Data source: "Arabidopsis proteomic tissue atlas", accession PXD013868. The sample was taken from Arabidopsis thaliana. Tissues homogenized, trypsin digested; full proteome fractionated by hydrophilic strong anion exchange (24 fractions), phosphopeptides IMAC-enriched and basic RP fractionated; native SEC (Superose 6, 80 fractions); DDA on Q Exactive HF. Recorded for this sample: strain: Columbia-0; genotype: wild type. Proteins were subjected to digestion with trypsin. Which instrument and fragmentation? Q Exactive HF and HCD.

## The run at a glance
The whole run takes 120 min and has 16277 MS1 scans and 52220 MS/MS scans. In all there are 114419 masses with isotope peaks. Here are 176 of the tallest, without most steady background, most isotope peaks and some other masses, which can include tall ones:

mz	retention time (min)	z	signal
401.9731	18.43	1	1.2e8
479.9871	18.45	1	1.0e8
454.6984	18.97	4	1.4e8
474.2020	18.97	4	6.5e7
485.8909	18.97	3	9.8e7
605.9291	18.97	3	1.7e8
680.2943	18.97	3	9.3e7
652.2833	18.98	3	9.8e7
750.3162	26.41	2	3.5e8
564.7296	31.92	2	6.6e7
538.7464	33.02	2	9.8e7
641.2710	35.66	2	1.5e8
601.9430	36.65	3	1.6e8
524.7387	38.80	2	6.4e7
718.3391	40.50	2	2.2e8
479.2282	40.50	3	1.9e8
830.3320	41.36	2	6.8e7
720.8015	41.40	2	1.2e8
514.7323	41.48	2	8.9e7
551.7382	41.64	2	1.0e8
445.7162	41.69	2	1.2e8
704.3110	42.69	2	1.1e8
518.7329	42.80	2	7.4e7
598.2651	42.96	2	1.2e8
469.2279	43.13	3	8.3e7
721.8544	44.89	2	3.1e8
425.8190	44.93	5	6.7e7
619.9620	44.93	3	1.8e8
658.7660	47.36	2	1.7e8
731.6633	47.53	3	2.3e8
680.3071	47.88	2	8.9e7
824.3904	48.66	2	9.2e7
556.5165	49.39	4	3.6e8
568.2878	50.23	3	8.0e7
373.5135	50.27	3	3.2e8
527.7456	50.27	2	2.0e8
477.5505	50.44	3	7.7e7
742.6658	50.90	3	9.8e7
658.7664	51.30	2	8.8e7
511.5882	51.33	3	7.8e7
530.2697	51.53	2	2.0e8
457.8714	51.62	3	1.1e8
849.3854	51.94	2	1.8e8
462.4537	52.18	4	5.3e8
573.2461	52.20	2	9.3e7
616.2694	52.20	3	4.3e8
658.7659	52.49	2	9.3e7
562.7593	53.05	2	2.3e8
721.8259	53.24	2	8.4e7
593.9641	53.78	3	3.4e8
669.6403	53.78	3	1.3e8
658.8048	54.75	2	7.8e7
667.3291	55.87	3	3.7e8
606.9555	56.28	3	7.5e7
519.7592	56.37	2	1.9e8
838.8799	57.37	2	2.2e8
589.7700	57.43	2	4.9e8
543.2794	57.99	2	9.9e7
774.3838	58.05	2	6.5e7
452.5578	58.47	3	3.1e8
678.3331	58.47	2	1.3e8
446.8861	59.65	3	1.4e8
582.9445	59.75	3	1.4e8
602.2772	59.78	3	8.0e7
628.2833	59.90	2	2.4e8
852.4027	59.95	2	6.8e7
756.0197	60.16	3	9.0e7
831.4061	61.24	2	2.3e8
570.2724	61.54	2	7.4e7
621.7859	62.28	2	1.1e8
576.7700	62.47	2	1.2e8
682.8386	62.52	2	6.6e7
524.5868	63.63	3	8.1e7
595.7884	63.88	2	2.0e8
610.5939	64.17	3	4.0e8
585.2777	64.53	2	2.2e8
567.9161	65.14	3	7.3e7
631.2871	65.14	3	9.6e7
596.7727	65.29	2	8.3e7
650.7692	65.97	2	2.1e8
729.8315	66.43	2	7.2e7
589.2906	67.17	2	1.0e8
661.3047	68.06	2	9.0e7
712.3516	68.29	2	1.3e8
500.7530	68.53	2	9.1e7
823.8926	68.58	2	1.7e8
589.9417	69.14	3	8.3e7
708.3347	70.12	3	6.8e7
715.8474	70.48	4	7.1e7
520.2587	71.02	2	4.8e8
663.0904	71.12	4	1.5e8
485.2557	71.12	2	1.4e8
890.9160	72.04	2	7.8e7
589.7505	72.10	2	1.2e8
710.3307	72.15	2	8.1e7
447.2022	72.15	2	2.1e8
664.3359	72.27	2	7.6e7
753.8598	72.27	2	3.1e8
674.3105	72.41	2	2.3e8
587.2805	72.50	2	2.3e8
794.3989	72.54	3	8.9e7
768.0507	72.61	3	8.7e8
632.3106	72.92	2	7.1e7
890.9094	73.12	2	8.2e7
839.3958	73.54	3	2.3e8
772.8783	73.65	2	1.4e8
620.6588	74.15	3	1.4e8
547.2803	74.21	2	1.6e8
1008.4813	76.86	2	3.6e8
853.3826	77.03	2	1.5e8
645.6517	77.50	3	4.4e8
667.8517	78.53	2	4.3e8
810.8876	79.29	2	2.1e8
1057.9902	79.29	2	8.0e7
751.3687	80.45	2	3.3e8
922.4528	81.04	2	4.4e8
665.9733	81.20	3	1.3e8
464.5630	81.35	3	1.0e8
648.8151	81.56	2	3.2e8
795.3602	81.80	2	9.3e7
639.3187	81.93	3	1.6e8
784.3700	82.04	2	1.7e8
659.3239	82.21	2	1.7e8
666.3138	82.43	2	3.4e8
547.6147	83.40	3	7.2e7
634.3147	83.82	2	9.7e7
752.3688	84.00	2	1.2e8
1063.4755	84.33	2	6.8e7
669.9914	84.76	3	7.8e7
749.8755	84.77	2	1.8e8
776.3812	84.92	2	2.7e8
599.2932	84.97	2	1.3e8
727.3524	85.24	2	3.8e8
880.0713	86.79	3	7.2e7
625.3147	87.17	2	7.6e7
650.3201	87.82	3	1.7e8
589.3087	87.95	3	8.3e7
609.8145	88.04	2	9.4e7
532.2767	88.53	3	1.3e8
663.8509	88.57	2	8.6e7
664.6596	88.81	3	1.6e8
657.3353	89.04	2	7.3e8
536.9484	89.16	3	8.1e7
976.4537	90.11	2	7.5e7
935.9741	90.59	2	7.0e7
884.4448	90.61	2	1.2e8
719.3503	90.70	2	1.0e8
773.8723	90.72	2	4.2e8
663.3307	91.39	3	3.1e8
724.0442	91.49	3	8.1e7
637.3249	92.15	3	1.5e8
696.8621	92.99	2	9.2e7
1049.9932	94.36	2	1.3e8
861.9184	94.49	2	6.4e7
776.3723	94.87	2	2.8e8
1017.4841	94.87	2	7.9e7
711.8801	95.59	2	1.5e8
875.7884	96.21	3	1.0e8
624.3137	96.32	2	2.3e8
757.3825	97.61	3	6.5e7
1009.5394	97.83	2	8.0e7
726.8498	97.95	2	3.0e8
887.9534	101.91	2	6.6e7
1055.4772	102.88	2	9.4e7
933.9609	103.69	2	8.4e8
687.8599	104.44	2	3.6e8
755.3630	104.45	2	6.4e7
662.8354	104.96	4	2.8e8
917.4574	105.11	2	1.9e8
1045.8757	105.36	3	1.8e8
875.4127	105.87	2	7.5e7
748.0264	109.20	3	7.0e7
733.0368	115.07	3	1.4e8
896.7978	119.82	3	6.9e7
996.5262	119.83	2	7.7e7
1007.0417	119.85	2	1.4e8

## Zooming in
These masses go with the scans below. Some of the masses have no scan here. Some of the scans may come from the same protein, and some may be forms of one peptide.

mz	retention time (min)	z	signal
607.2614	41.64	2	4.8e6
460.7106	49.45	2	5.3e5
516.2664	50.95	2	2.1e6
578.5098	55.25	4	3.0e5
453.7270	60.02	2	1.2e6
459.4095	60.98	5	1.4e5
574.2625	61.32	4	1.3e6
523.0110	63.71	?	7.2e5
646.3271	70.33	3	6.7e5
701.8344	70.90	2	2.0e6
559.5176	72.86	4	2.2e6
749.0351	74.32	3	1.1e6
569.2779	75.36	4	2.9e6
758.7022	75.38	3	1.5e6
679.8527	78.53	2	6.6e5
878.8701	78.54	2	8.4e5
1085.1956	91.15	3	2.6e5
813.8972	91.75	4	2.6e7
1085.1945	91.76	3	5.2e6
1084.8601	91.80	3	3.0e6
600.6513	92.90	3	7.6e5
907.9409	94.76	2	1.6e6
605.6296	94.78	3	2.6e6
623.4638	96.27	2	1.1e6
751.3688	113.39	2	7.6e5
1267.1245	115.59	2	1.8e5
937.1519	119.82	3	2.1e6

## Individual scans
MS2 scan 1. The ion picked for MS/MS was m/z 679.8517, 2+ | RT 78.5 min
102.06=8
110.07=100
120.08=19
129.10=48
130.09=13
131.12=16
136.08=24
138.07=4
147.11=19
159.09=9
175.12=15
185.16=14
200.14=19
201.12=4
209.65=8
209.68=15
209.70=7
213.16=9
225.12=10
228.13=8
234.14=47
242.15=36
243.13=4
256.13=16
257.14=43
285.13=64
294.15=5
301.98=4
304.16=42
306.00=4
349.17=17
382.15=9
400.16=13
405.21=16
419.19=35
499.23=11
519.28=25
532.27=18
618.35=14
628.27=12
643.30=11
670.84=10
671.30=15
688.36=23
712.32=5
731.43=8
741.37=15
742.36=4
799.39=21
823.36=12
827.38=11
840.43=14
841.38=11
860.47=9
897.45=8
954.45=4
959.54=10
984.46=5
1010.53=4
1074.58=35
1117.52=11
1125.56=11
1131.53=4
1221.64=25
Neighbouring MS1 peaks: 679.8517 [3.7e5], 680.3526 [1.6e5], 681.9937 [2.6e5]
Annotation: 147.11 is y1, 234.14 is y2, 349.17 is y3, 519.28 is y5, 618.35 is y6, 731.43 is y7, 860.47 is y8, 959.54 is y9, 1074.58 is y10, 1221.64 is y11, 285.13 is b2, 400.16 is b3, 499.23 is b4, 628.27 is b5, 840.43 is b7, 897.45 is b8, 1010.53 is b9, 1125.56 is b10, 129.10 is y1-H2O, 130.09 is y1-NH3, 382.15 is b3-H2O, 257.14 is a2, 670.84 is parent-H2O^2+, 185.16 is internal LV-CO, 213.16 is internal LV, 225.12 is internal EL-H2O, 243.13 is internal EL, 102.06 is imm E, 110.07 is imm H, 120.08 is imm F
Interpretation: HFDVELVGLDSK, high

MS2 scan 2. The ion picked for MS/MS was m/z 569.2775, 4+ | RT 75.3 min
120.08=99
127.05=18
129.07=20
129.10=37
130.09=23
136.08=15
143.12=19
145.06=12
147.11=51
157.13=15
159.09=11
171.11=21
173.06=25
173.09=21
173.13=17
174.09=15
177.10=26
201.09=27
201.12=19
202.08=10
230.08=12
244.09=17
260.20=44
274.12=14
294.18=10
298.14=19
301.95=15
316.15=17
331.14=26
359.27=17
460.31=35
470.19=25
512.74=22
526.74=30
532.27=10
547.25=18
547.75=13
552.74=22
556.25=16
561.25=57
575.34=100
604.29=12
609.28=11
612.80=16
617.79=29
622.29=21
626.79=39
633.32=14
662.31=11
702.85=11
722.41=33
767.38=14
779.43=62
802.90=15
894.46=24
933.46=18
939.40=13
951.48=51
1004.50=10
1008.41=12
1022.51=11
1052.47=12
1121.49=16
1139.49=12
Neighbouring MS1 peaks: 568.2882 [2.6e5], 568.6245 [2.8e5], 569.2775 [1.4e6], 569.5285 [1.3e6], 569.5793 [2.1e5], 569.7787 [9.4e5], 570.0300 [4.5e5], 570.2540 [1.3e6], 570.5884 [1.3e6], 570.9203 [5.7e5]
Annotation: 147.11 is y1, 260.20 is y2, 359.27 is y3, 460.31 is y4, 575.34 is y5, 722.41 is y6, 779.43 is y7, 894.46 is y8, 951.48 is y9, 1022.51 is y10, 201.09 is b2, 470.19 is b8^2+, 1052.47 is b9, 526.74 is b9^2+, 1139.49 is b10, 626.79 is b11^2+, 662.31 is b12^2+, 129.10 is y1-H2O, 130.09 is y1-NH3, 933.46 is y9-H2O, 1004.50 is y10-H2O, 1121.49 is b10-H2O, 561.25 is b10-H2O^2+, 617.79 is b11-H2O^2+, 173.09 is a2, 129.07 is internal AG, 145.06 is internal GD-CO, 173.06 is internal GD, 173.13 is internal LS-CO, 201.12 is internal LS, 202.08 is internal DN-CO, 230.08 is internal DN, 244.09 is internal AGD, 298.14 is internal DTV-H2O, 316.15 is internal DTV, 120.08 is imm F
Interpretation: AEKDHEDNLSLAGDGFDTVIK, high

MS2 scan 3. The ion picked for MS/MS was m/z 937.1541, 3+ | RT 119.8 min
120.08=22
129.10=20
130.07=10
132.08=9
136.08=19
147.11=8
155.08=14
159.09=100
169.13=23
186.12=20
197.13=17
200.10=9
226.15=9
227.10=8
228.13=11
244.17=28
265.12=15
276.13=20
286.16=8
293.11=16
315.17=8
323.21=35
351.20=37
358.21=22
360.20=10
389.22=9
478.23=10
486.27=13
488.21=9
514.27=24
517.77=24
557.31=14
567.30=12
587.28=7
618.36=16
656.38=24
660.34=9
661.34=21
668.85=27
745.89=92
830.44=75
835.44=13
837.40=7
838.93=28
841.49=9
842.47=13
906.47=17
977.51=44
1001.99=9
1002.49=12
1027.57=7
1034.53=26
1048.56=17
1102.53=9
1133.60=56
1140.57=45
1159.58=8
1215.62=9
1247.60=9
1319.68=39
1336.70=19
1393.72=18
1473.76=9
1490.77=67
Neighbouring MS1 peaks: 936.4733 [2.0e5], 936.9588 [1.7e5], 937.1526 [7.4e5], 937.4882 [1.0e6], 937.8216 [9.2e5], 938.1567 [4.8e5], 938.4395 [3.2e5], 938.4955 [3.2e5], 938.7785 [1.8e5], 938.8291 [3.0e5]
Annotation: 147.11 is y1, 244.17 is y2, 358.21 is y3, 618.36 is y5, 830.44 is y7, 977.51 is y8, 1140.57 is y9, 1336.70 is y11, 668.85 is y11^2+, 1393.72 is y12, 1490.77 is y13, 745.89 is y13^2+, 838.93 is y14^2+, 293.11 is b2, 478.23 is b4, 835.44 is b7, 906.47 is b8, 1034.53 is b9, 517.77 is b9^2+, 1133.60 is b10, 567.30 is b10^2+, 1319.68 is b11, 660.34 is b11^2+, 1473.76 is b13, 129.10 is y1-H2O, 226.15 is y2-H2O, 265.12 is a2, 155.08 is internal PG, 169.13 is internal PV-CO, 186.12 is internal GK, 197.13 is internal PV, 200.10 is internal AQ, 228.13 is internal QV, 286.16 is internal VW, 315.17 is internal EGK, 351.20 is internal PGPV, 360.20 is internal PVY, 514.27 is internal PGPVY, 557.31 is internal PFLAQ, 587.28 is internal PDFLN, 656.38 is internal PFLAQV, 661.34 is internal PGPVYF, 120.08 is imm F, 136.08 is imm Y, 159.09 is imm W
Interpretation: YEGKPFLAQVWPGPVYFPDFLNPK, high

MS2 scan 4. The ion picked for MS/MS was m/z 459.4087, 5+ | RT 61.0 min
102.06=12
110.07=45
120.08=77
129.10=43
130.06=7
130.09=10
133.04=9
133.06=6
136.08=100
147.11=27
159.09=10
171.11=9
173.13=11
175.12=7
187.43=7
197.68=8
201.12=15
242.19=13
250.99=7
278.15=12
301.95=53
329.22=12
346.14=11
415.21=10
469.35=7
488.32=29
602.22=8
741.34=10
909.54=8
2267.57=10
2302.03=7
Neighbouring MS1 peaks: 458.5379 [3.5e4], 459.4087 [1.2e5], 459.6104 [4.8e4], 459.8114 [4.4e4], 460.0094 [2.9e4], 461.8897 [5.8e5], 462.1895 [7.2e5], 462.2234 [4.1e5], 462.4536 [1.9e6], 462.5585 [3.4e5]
Annotation: 147.11 is y1, 278.15 is y2, 415.21 is y3, 741.34 is y5, 242.19 is b2, 329.22 is b3, 129.10 is y1-H2O, 130.09 is y1-NH3, 173.13 is internal LS-CO, 201.12 is internal LS, 110.07 is imm H, 120.08 is imm F, 133.04 is imm C(cam), 136.08 is imm Y
Interpretation: KLSLPDHHDSFDC(cam)YYHMK, fairly high

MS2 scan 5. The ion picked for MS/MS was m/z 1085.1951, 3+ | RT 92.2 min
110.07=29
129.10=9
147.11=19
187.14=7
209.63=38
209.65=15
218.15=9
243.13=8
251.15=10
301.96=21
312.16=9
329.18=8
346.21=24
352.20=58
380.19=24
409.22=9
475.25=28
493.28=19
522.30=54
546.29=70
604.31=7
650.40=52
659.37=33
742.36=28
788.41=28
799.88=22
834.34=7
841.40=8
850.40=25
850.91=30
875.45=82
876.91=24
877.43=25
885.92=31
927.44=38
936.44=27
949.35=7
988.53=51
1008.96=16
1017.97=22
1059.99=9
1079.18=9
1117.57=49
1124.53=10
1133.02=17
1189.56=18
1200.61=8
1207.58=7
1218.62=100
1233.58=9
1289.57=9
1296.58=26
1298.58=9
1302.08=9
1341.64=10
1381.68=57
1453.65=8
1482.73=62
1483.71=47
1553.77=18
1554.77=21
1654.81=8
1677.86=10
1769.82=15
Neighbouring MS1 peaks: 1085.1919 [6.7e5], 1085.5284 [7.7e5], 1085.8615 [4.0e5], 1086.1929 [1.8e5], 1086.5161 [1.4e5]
Annotation: 147.11 is y1, 218.15 is y2, 346.21 is y3, 475.25 is y4, 546.29 is y5, 659.37 is y6, 788.41 is y7, 875.45 is y8, 988.53 is y9, 1117.57 is y10, 1218.62 is y11, 1381.68 is y12, 1482.73 is y13, 1553.77 is y14, 1654.81 is y15, 1769.82 is y16, 1302.08 is y23^2+, 352.20 is b3, 409.22 is b4, 522.30 is b5, 650.40 is b6, 604.31 is b11^2+, 1483.71 is b13, 742.36 is b13^2+, 799.88 is b14^2+, 850.40 is b15^2+, 885.92 is b16^2+, 936.44 is b17^2+, 1017.97 is b18^2+, 1133.02 is b20^2+, 1189.56 is b21^2+, 129.10 is y1-H2O, 329.18 is y3-NH3, 1200.61 is y11-H2O, 841.40 is b15-H2O^2+, 876.91 is b16-H2O^2+, 927.44 is b17-H2O^2+, 1008.96 is b18-H2O^2+, 1059.99 is b19-NH3^2+, 1124.53 is b20-NH3^2+, 187.14 is a2, 1079.18 is parent-NH3^3+, 243.13 is internal EL, 251.15 is internal LH, 110.07 is imm H, 850.91 is b15^2+ isotope, 1554.77 is y14 isotope
Interpretation: TLHGLKPPESM(ox)FEDTATYTELSEIAEQAK isolated at M+1, high

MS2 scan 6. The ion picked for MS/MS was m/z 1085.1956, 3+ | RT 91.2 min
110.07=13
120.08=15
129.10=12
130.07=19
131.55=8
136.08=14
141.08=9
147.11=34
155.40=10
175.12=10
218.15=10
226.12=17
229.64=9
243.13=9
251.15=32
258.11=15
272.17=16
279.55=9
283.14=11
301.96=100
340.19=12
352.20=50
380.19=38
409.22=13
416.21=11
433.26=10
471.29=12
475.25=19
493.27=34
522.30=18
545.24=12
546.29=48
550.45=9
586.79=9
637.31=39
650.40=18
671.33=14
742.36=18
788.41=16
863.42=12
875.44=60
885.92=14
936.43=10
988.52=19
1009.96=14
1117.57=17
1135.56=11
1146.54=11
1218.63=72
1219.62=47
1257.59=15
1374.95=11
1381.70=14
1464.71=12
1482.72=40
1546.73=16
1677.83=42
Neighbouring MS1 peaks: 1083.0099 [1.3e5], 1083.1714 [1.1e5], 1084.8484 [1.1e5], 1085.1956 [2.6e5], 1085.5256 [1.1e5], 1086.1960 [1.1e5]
Annotation: 147.11 is y1, 218.15 is y2, 475.25 is y4, 546.29 is y5, 788.41 is y7, 875.44 is y8, 988.52 is y9, 1117.57 is y10, 1218.63 is y11, 1381.70 is y12, 1482.72 is y13, 352.20 is b3, 409.22 is b4, 522.30 is b5, 650.40 is b6, 742.36 is b13^2+, 885.92 is b16^2+, 936.43 is b17^2+, 129.10 is y1-H2O, 1464.71 is y13-H2O, 243.13 is internal EL, 251.15 is internal LH, 258.11 is internal EQ, 110.07 is imm H, 120.08 is imm F, 136.08 is imm Y
Interpretation: TLHGLKPPESM(ox)FEDTATYTELSEIAEQAK isolated at M+1, high

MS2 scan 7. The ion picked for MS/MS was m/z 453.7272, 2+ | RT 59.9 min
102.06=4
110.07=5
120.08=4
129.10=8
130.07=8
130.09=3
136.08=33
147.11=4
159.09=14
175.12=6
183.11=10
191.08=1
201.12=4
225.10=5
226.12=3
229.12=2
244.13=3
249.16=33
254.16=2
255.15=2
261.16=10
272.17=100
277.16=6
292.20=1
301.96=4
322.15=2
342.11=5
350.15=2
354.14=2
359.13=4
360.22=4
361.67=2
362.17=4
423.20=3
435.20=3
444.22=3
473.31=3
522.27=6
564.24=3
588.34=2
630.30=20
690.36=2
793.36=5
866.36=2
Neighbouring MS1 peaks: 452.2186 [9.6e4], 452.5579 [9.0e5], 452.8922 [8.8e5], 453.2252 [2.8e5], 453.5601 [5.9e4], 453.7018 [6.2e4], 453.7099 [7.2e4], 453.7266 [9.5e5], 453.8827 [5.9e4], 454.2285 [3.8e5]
Annotation: 175.12 is y1, 272.17 is y2, 444.22 is y4, 630.30 is y5, 793.36 is y6, 277.16 is b2, 254.16 is y2-H2O, 255.15 is y2-NH3, 249.16 is a2, 322.15 is internal YW-CO, 350.15 is internal YW, 359.13 is internal WGD, 136.08 is imm Y, 159.09 is imm W
Interpretation: IYWGDPR, high

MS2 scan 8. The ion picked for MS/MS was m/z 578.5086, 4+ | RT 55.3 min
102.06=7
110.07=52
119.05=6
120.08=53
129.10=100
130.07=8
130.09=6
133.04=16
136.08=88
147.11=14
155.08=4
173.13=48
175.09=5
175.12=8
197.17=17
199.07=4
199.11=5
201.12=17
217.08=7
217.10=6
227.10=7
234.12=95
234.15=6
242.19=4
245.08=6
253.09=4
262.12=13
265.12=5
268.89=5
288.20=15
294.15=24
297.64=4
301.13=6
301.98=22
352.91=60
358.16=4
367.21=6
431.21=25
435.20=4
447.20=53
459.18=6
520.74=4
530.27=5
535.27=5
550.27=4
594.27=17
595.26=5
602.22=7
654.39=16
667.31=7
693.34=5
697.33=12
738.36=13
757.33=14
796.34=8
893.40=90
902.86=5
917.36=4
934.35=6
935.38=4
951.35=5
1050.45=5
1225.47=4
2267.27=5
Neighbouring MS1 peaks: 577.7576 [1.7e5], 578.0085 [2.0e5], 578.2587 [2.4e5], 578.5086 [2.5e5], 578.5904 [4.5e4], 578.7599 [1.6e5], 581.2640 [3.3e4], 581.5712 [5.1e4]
Annotation: 147.11 is y1, 294.15 is y2, 431.21 is y3, 594.27 is y4, 297.64 is y4^2+, 757.33 is y5, 917.36 is y6, 459.18 is y6^2+, 934.35 is y14^2+, 242.19 is b2, 654.39 is b6, 129.10 is y1-H2O, 130.09 is y1-NH3, 367.21 is y3-CH4SO, 530.27 is y4-CH4SO, 693.34 is y5-CH4SO, 110.07 is imm H, 120.08 is imm F, 133.04 is imm C(cam), 136.08 is imm Y
Interpretation: KLSLPDHHDSFDC(cam)YYHM(ox)K isolated at M+2, high

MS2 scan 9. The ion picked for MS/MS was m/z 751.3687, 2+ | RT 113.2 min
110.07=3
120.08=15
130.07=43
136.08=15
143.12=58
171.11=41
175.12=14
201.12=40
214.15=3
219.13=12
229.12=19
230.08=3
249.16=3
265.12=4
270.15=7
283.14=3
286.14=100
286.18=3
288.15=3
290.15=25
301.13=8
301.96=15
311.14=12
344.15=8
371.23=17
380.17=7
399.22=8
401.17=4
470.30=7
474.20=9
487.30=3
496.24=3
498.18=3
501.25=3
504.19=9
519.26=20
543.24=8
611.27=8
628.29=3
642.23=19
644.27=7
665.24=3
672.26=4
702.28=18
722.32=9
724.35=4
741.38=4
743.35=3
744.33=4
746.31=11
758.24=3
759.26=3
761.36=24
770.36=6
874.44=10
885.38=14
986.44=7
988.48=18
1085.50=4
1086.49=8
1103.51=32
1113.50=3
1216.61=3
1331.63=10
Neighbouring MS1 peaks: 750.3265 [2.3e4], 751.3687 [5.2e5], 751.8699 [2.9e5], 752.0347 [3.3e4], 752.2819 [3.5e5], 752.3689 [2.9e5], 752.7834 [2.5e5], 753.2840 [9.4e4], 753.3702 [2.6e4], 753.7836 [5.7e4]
Annotation: 219.13 is y2, 519.26 is y4, 761.36 is y6, 874.44 is y7, 988.48 is y8, 1103.51 is y9, 1216.61 is y10, 1331.63 is y11, 171.11 is b2, 286.14 is b3, 399.22 is b4, 628.29 is b6, 741.38 is b7, 201.12 is y2-H2O, 501.25 is y4-H2O, 743.35 is y6-H2O, 744.33 is y6-NH3, 1085.50 is y9-H2O, 1086.49 is y9-NH3, 496.24 is b5-H2O, 611.27 is b6-NH3, 724.35 is b7-NH3, 143.12 is a2, 371.23 is a4, 229.12 is internal LD, 230.08 is internal DN, 265.12 is internal YT, 301.13 is internal HY, 344.15 is internal DID, 380.17 is internal NQH, 110.07 is imm H, 136.08 is imm Y
Interpretation: GLDIDNLNQHYTV, high

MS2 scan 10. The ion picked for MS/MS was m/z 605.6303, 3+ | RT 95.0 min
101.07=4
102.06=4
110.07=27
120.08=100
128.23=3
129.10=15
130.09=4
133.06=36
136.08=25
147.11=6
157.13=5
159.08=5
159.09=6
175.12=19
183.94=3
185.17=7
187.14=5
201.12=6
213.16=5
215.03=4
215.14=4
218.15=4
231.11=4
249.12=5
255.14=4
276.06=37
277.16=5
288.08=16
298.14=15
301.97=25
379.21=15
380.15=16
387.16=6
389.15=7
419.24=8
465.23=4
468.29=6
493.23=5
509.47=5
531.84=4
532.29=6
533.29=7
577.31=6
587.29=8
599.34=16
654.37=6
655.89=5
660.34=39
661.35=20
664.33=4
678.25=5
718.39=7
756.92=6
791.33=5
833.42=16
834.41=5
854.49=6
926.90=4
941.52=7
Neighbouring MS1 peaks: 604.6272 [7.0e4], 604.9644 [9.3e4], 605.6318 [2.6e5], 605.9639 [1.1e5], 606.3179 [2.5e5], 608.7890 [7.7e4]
Annotation: 147.11 is y1, 218.15 is y2, 468.29 is y4, 654.37 is y5, 854.49 is y7, 941.52 is y8, 664.33 is y12^2+, 276.06 is b2, 389.15 is b3, 129.10 is y1-H2O, 130.09 is y1-NH3, 201.12 is y2-NH3, 419.24 is y7-NH3^2+, 288.08 is internal DGD, 110.07 is imm H, 159.09 is imm W
Interpretation: DC(cam)LVDGDVSSLWHIAK, high

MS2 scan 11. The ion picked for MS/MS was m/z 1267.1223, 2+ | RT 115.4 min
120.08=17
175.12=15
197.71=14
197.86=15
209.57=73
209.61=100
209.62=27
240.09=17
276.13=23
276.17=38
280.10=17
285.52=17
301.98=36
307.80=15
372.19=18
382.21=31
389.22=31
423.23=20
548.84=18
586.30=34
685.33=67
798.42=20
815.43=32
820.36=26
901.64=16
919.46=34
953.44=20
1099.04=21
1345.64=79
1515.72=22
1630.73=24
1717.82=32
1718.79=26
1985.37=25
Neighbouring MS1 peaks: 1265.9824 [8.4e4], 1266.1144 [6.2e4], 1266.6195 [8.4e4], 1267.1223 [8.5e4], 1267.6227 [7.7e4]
Annotation: 175.12 is y1, 276.17 is y2, 423.23 is y3, 586.30 is y4, 919.46 is y7, 1345.64 is y11, 1717.82 is y15, 276.13 is b2, 389.22 is b3, 815.43 is b7, 372.19 is b3-NH3, 685.33 is b6-NH3, 798.42 is b7-NH3, 120.08 is imm F
Interpretation: QFIQQGISN(deam)GLPDVDSVFYFTR isolated at M+1, fairly high

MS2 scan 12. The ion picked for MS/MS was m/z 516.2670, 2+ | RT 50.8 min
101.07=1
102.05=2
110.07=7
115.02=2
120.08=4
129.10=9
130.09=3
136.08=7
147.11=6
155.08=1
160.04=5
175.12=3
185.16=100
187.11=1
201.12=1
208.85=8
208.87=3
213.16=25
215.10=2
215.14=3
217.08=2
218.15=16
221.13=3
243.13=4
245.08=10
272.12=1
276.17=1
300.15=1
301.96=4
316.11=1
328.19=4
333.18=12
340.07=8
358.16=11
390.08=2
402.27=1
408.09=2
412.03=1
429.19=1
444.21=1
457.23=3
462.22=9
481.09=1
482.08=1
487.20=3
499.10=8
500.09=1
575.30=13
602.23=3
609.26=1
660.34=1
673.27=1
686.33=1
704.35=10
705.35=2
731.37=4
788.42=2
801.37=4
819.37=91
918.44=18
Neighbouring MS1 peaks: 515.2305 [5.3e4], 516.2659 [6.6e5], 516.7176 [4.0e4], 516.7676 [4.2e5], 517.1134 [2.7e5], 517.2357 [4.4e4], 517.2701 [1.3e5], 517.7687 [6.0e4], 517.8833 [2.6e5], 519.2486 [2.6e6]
Annotation: 147.11 is y1, 218.15 is y2, 333.18 is y3, 462.22 is y4, 575.30 is y5, 704.35 is y6, 819.37 is y7, 918.44 is y8, 213.16 is b2, 328.19 is b3, 457.23 is b4, 129.10 is y1-H2O, 130.09 is y1-NH3, 201.12 is y2-NH3, 444.21 is y4-H2O, 686.33 is y6-H2O, 801.37 is y7-H2O, 185.16 is a2, 187.11 is internal VD-CO, 215.10 is internal VD, 215.14 is internal EL-CO, 217.08 is internal DE-CO, 243.13 is internal EL, 245.08 is internal DE, 316.11 is internal EDA, 358.16 is internal DEL, 487.20 is internal DELE, 102.05 is imm E
Interpretation: LVDELEDAK, high

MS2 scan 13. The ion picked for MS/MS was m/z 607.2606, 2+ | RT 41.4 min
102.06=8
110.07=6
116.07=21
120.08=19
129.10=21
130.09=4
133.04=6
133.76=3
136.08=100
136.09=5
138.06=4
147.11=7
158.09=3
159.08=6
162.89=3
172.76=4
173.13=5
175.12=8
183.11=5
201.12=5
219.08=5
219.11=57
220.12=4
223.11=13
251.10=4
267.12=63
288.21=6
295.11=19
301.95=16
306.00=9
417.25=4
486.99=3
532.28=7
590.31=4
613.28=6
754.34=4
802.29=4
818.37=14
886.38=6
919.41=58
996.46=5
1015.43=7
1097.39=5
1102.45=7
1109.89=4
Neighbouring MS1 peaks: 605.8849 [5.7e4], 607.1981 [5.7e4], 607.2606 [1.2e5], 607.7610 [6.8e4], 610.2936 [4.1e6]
Annotation: 175.12 is y1, 288.21 is y2, 417.25 is y3, 532.28 is y4, 818.37 is y7, 919.41 is y8, 295.11 is b2, 158.09 is y1-NH3, 267.12 is a2, 159.08 is internal TG, 102.06 is imm E, 136.08 is imm Y
Interpretation: YMTGNDDEIR, high

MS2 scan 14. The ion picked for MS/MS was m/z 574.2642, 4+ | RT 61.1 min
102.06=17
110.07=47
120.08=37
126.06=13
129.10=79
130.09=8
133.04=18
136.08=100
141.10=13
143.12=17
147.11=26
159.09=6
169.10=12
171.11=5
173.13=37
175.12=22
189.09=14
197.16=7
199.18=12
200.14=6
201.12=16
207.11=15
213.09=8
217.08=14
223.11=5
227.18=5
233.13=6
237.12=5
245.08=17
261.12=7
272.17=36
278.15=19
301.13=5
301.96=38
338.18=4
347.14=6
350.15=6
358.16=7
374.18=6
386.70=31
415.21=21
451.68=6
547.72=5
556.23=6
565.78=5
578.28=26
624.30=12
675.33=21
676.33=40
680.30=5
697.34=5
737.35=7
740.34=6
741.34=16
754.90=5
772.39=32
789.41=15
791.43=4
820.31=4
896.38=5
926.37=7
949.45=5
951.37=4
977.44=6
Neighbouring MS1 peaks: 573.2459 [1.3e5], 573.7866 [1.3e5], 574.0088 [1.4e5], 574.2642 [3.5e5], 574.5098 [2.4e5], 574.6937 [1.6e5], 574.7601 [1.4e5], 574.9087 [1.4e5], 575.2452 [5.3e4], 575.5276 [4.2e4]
Annotation: 147.11 is y1, 278.15 is y2, 415.21 is y3, 578.28 is y4, 741.34 is y5, 301.13 is y6^3+, 820.31 is y12^2+, 926.37 is y14^2+, 791.43 is b7, 565.78 is b10^2+, 129.10 is y1-H2O, 130.09 is y1-NH3, 261.12 is y2-NH3, 350.15 is internal PDH, 110.07 is imm H, 120.08 is imm F, 133.04 is imm C(cam), 136.08 is imm Y
Interpretation: KLSLPDHHDSFDC(cam)YYHMK isolated at M+1, high

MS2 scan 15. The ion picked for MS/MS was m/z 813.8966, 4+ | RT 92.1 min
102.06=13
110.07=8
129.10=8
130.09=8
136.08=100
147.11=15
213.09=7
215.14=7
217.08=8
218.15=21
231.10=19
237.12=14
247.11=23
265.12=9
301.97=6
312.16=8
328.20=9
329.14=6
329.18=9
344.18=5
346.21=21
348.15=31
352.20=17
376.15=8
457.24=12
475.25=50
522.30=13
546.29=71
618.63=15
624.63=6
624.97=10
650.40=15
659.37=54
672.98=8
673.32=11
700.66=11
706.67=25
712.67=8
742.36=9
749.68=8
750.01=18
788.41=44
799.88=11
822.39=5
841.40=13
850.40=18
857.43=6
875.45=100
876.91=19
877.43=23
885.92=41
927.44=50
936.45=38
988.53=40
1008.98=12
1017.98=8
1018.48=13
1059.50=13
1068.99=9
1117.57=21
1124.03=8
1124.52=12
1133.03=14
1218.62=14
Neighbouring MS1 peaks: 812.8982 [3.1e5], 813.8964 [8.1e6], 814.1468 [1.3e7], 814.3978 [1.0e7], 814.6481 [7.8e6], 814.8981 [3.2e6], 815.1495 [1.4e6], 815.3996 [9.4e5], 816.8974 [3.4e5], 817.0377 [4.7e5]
Annotation: 147.11 is y1, 218.15 is y2, 346.21 is y3, 475.25 is y4, 546.29 is y5, 659.37 is y6, 788.41 is y7, 875.45 is y8, 988.53 is y9, 1117.57 is y10, 1218.62 is y11, 215.14 is b2, 352.20 is b3, 522.30 is b5, 650.40 is b6, 742.36 is b13^2+, 799.88 is b14^2+, 850.40 is b15^2+, 885.92 is b16^2+, 936.45 is b17^2+, 624.63 is b17^3+, 1017.98 is b18^2+, 712.67 is b19^3+, 1133.03 is b20^2+, 822.39 is b22^3+, 129.10 is y1-H2O, 130.09 is y1-NH3, 328.20 is y3-H2O, 329.18 is y3-NH3, 457.24 is y4-H2O, 857.43 is y8-H2O, 841.40 is b15-H2O^2+, 876.91 is b16-H2O^2+, 927.44 is b17-H2O^2+, 1008.98 is b18-H2O^2+, 1059.50 is b19-H2O^2+, 1124.03 is b20-H2O^2+, 1124.52 is b20-NH3^2+, 213.09 is internal TE-H2O, 217.08 is internal ES, 231.10 is internal TE, 237.12 is internal TY-CO, 247.11 is internal TY-H2O, 265.12 is internal TY, 329.14 is internal AEQ, 344.18 is internal TEL, 102.06 is imm E, 110.07 is imm H, 136.08 is imm Y, 624.97 is b17^3+ isotope, 1018.48 is b18^2+ isotope
Interpretation: TLHGLKPPESM(ox)FEDTATYTELSEIAEQAK, high

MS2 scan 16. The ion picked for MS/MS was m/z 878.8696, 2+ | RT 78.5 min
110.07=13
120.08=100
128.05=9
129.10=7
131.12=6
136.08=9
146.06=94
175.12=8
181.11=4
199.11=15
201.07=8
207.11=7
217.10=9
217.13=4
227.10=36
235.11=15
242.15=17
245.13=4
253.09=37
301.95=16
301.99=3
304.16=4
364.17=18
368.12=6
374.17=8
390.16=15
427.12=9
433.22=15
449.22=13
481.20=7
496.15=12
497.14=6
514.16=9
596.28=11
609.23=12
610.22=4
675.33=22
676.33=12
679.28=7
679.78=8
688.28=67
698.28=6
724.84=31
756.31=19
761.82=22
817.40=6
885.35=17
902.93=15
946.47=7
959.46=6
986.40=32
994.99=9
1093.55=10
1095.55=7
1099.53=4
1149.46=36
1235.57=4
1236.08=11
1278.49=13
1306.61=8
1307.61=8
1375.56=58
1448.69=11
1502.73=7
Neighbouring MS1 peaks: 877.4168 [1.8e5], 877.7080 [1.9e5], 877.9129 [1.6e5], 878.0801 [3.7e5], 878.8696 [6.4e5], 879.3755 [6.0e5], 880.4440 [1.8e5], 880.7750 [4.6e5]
Annotation: 175.12 is y1, 433.22 is y4, 596.28 is y5, 756.31 is y6, 885.35 is y7, 986.40 is y8, 1149.46 is y9, 1278.49 is y10, 1375.56 is y11, 688.28 is y11^2+, 761.82 is y12^2+, 235.11 is b2, 245.13 is y2-NH3, 679.28 is y11-H2O^2+, 679.78 is y11-NH3^2+, 217.10 is b2-H2O, 364.17 is b3-H2O, 207.11 is a2, 199.11 is internal PE-CO, 227.10 is internal PE, 374.17 is internal FPE, 390.16 is internal PEY, 120.08 is imm F, 136.08 is imm Y
Interpretation: FSFPEYTEC(cam)YGNSR, high

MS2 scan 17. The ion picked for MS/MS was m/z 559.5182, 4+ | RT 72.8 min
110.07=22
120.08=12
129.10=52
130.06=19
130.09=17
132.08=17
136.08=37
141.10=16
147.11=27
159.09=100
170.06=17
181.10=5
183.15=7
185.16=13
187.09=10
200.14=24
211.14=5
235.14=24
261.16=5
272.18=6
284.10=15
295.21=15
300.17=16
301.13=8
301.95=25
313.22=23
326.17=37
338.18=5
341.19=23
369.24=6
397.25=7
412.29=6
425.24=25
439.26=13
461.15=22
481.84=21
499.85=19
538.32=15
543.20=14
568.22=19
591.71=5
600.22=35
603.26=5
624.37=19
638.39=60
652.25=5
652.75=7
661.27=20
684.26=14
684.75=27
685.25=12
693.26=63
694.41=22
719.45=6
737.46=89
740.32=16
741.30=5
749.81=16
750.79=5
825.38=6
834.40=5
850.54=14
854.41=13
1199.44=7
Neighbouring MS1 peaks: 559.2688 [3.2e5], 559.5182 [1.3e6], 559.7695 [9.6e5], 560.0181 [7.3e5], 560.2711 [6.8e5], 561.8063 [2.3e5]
Annotation: 147.11 is y1, 341.19 is y3, 740.32 is y6, 543.20 is y9^2+, 1199.44 is y10, 600.22 is y10^2+, 693.26 is y11^2+, 749.81 is y12^2+, 200.14 is b2, 313.22 is b3, 638.39 is b6, 737.46 is b7, 369.24 is b7^2+, 850.54 is b8, 129.10 is y1-H2O, 130.09 is y1-NH3, 568.22 is y10-CH4SO^2+, 591.71 is y10-NH3^2+, 661.27 is y11-CH4SO^2+, 684.26 is y11-H2O^2+, 684.75 is y11-NH3^2+, 295.21 is b3-H2O, 719.45 is b7-H2O, 183.15 is internal IP-CO, 211.14 is internal IP, 272.18 is internal IW-CO, 300.17 is internal IW, 301.13 is internal WN, 326.17 is internal PLD, 425.24 is internal PLDV, 439.26 is internal IPLD, 538.32 is internal PLDVI, 110.07 is imm H, 159.09 is imm W
Interpretation: AKIPLDVIWNDDDHM(ox)DGHK, high

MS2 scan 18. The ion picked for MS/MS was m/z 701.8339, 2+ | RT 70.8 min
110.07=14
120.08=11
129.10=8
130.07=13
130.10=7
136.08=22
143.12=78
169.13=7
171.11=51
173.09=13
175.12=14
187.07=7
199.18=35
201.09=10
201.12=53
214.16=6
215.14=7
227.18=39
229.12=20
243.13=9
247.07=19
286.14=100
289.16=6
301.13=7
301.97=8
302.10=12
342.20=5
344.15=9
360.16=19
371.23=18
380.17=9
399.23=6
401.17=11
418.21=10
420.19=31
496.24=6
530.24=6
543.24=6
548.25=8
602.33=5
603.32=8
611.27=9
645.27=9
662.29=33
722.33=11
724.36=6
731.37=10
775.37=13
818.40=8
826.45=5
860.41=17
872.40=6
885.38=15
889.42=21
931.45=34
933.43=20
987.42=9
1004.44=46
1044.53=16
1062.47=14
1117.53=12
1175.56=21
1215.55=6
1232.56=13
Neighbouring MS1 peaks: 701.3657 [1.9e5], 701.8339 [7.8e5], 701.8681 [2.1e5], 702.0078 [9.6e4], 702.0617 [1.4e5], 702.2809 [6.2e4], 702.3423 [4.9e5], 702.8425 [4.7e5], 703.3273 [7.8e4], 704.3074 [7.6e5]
Compared with scan 9, this peptide measures about 99.07 Da lighter. Shared peaks include that scan's b2, b3 and b4. Shifted by that mass: scan 9's y4 to 420.19 (y3 here), y6 to 662.29 (y5 here), y7 to 775.37 (y6 here), y8 to 889.42 (y7 here), y9 to 1004.44 (y8 here).
Annotation: 420.19 is y3, 548.25 is y4, 662.29 is y5, 775.37 is y6, 889.42 is y7, 1004.44 is y8, 1117.53 is y9, 1232.56 is y10, 171.11 is b2, 286.14 is b3, 399.23 is b4, 530.24 is y4-H2O, 645.27 is y5-NH3, 872.40 is y7-NH3, 987.42 is y8-NH3, 496.24 is b5-H2O, 611.27 is b6-NH3, 143.12 is a2, 371.23 is a4, 201.12 is internal LD-CO, 229.12 is internal LD, 301.13 is internal HY, 342.20 is internal LDI, 344.15 is internal DID, 380.17 is internal NQH, 110.07 is imm H, 136.08 is imm Y
Interpretation: GLDIDNLNQHYT, high

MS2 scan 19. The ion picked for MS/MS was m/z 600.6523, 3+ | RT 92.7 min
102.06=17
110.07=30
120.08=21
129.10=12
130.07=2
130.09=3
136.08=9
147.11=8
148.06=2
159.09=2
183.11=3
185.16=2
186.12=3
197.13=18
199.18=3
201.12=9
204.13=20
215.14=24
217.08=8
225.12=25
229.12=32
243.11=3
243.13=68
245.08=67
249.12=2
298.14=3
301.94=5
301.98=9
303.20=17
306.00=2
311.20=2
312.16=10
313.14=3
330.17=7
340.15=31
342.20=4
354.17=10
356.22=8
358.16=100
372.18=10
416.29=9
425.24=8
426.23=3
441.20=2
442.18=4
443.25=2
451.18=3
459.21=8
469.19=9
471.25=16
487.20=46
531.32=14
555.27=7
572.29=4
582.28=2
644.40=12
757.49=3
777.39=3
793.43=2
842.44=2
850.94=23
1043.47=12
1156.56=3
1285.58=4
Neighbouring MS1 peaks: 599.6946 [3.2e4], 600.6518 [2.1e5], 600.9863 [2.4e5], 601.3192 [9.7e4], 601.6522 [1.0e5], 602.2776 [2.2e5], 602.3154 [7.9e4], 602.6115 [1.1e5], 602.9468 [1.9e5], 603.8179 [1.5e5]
Annotation: 147.11 is y1, 204.13 is y2, 303.20 is y3, 416.29 is y4, 531.32 is y5, 644.40 is y6, 757.49 is y7, 793.43 is y14^2+, 850.94 is y15^2+, 1043.47 is b9, 1156.56 is b10, 129.10 is y1-H2O, 130.09 is y1-NH3, 186.12 is y2-H2O, 354.17 is b4-NH3, 102.06 is imm E
Interpretation: VN(deam)GVREEEELIDIVGK, high

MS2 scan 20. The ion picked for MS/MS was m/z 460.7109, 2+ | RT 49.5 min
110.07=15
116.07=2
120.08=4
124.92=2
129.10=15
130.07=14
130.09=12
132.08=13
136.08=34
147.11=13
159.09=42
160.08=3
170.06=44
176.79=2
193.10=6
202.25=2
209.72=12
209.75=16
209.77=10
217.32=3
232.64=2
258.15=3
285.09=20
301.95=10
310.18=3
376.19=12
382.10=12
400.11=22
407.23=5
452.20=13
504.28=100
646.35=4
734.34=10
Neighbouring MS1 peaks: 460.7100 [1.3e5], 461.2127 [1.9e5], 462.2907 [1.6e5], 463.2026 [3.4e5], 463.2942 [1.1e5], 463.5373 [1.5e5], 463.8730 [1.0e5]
Annotation: 147.11 is y1, 310.18 is y2, 407.23 is y3, 504.28 is y4, 734.34 is y6, 129.10 is y1-H2O, 130.09 is y1-NH3, 452.20 is parent-NH3^2+, 136.08 is imm Y, 159.09 is imm W
Interpretation: WDDPPYK, high

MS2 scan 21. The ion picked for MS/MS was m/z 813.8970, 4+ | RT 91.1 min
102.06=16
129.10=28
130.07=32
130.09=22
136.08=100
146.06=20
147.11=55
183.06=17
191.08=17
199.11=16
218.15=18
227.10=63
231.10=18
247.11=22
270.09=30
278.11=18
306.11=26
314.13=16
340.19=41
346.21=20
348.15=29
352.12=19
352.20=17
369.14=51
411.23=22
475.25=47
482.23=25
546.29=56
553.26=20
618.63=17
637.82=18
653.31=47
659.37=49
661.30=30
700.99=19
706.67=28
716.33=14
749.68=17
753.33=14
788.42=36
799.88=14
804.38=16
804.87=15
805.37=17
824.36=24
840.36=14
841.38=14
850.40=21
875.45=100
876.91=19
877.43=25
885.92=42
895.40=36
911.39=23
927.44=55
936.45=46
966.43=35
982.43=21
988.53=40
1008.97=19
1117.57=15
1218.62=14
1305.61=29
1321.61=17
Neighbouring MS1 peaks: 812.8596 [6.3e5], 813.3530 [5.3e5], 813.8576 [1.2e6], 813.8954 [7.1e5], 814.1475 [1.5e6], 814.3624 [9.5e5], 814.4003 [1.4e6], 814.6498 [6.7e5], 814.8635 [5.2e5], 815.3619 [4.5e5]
The same precursor as scan 15. The peaks in common include scan 15's y4, y5, y6, y7, y8, y9, y10 and y11.
Annotation: 147.11 is y1, 218.15 is y2, 346.21 is y3, 475.25 is y4, 546.29 is y5, 659.37 is y6, 788.42 is y7, 875.45 is y8, 988.53 is y9, 1117.57 is y10, 1218.62 is y11, 352.20 is b3, 799.88 is b14^2+, 850.40 is b15^2+, 885.92 is b16^2+, 936.45 is b17^2+, 129.10 is y1-H2O, 130.09 is y1-NH3, 876.91 is b16-H2O^2+, 927.44 is b17-H2O^2+, 1008.97 is b18-H2O^2+, 199.11 is internal PE-CO, 227.10 is internal PE, 231.10 is internal TE, 314.13 is internal PES, 102.06 is imm E, 136.08 is imm Y
Interpretation: TLHGLKPPESM(ox)FEDTATYTELSEIAEQAK, high

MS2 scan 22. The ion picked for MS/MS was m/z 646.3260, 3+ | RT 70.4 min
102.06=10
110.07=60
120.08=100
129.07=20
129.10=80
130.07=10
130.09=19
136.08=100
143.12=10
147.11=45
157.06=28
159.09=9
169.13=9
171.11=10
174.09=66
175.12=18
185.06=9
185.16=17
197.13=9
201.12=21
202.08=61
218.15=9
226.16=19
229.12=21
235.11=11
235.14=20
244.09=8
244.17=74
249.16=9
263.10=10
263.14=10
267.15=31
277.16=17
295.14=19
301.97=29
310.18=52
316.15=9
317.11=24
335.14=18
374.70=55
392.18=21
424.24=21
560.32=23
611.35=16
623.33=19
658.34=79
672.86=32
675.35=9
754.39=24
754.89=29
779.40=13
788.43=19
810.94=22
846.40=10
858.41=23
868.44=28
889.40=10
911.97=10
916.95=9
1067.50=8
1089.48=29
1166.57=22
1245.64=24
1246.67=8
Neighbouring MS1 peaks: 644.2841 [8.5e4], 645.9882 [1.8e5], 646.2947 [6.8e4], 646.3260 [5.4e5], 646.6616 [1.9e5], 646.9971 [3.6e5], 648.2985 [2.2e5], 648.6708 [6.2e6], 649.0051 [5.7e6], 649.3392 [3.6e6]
Annotation: 147.11 is y1, 310.18 is y2, 560.32 is y4, 675.35 is y5, 788.43 is y6, 1245.64 is y10, 623.33 is y10^2+, 672.86 is y11^2+, 754.39 is y12^2+, 810.94 is y13^2+, 868.44 is y14^2+, 911.97 is y15^2+, 202.08 is b2, 317.11 is b3, 129.10 is y1-H2O, 130.09 is y1-NH3, 185.06 is b2-NH3, 174.09 is a2, 316.15 is internal SDL, 392.18 is internal DLY, 102.06 is imm E, 110.07 is imm H, 136.08 is imm Y, 754.89 is y12^2+ isotope
Interpretation: NSDLYVEEAKLDHIYK, high

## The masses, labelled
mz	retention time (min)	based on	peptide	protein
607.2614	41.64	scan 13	YMTGNDDEIR	SPT6
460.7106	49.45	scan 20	WDDPPYK	XYL1
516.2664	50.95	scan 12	LVDELEDAK	SPT6
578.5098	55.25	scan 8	KLSLPDHHDSFDC(cam)YYHM(ox)K isolated at M+2	NPF1.2
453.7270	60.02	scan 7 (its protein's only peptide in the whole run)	IYWGDPR	hypothetical protein (A0A384KJY5) (rests on one peptide)
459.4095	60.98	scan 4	KLSLPDHHDSFDC(cam)YYHMK	NPF1.2
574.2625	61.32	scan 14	KLSLPDHHDSFDC(cam)YYHMK isolated at M+1	NPF1.2
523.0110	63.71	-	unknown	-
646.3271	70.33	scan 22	NSDLYVEEAKLDHIYK	STL1
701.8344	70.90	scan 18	GLDIDNLNQHYT	AHA6
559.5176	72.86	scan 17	AKIPLDVIWNDDDHM(ox)DGHK	XYL1
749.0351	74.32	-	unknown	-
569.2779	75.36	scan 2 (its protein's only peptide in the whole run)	AEKDHEDNLSLAGDGFDTVIK	PER51 (rests on one peptide)
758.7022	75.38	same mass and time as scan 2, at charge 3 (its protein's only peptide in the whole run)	AEKDHEDNLSLAGDGFDTVIK	PER51 (rests on one peptide)
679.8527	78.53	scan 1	HFDVELVGLDSK	STL1
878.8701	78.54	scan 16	FSFPEYTEC(cam)YGNSR	XYL1
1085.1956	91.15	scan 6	TLHGLKPPESM(ox)FEDTATYTELSEIAEQAK isolated at M+1	AHA6
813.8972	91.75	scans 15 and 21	TLHGLKPPESM(ox)FEDTATYTELSEIAEQAK	AHA6
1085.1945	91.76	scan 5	TLHGLKPPESM(ox)FEDTATYTELSEIAEQAK isolated at M+1	AHA6
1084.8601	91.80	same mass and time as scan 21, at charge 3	TLHGLKPPESM(ox)FEDTATYTELSEIAEQAK	AHA6
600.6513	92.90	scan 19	VN(deam)GVREEEELIDIVGK	NPF1.2
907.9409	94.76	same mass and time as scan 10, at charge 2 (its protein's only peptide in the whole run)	DC(cam)LVDGDVSSLWHIAK	VPS33 (rests on one peptide)
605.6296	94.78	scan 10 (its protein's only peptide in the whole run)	DC(cam)LVDGDVSSLWHIAK	VPS33 (rests on one peptide)
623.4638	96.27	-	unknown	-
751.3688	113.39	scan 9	GLDIDNLNQHYTV	AHA6
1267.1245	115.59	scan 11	QFIQQGISN(deam)GLPDVDSVFYFTR isolated at M+1	STL1
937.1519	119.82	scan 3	YEGKPFLAQVWPGPVYFPDFLNPK	XYL1 (or a close relative)

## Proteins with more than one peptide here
- Scans 1, 11 and 22: 3 peptides of Probable glycosyltransferase STELLO1 (STL1, O22943). These scans cover residues 218-229, 284-305 and 556-571 of its 771 residues.
- Scans 3, 16, 17 and 20: 4 peptides of Alpha-xylosidase 1 (XYL1, Q9S7Y7). These scans cover residues 318-336, 393-416, 482-488 and 675-688 of its 915 residues. 1 of the peptides could also come from a close relative.
- Scans 4, 8, 14 and 19: 2 peptides of Protein NRT1/ PTR FAMILY 1.2 (NPF1.2, Q9M817). These scans cover residues 263-280 and 578-593 of its 607 residues.
- Scans 5, 6, 9, 15, 18 and 21: 3 peptides of ATPase 6, plasma membrane-type (AHA6, Q9SH76). These scans cover residues 883-911 and 937-949 of its 949 residues.
- Scans 12 and 13: 2 peptides of Transcription elongation factor SPT6 homolog (SPT6, A8MS85). These scans cover residues 258-267 and 504-512 of its 1647 residues.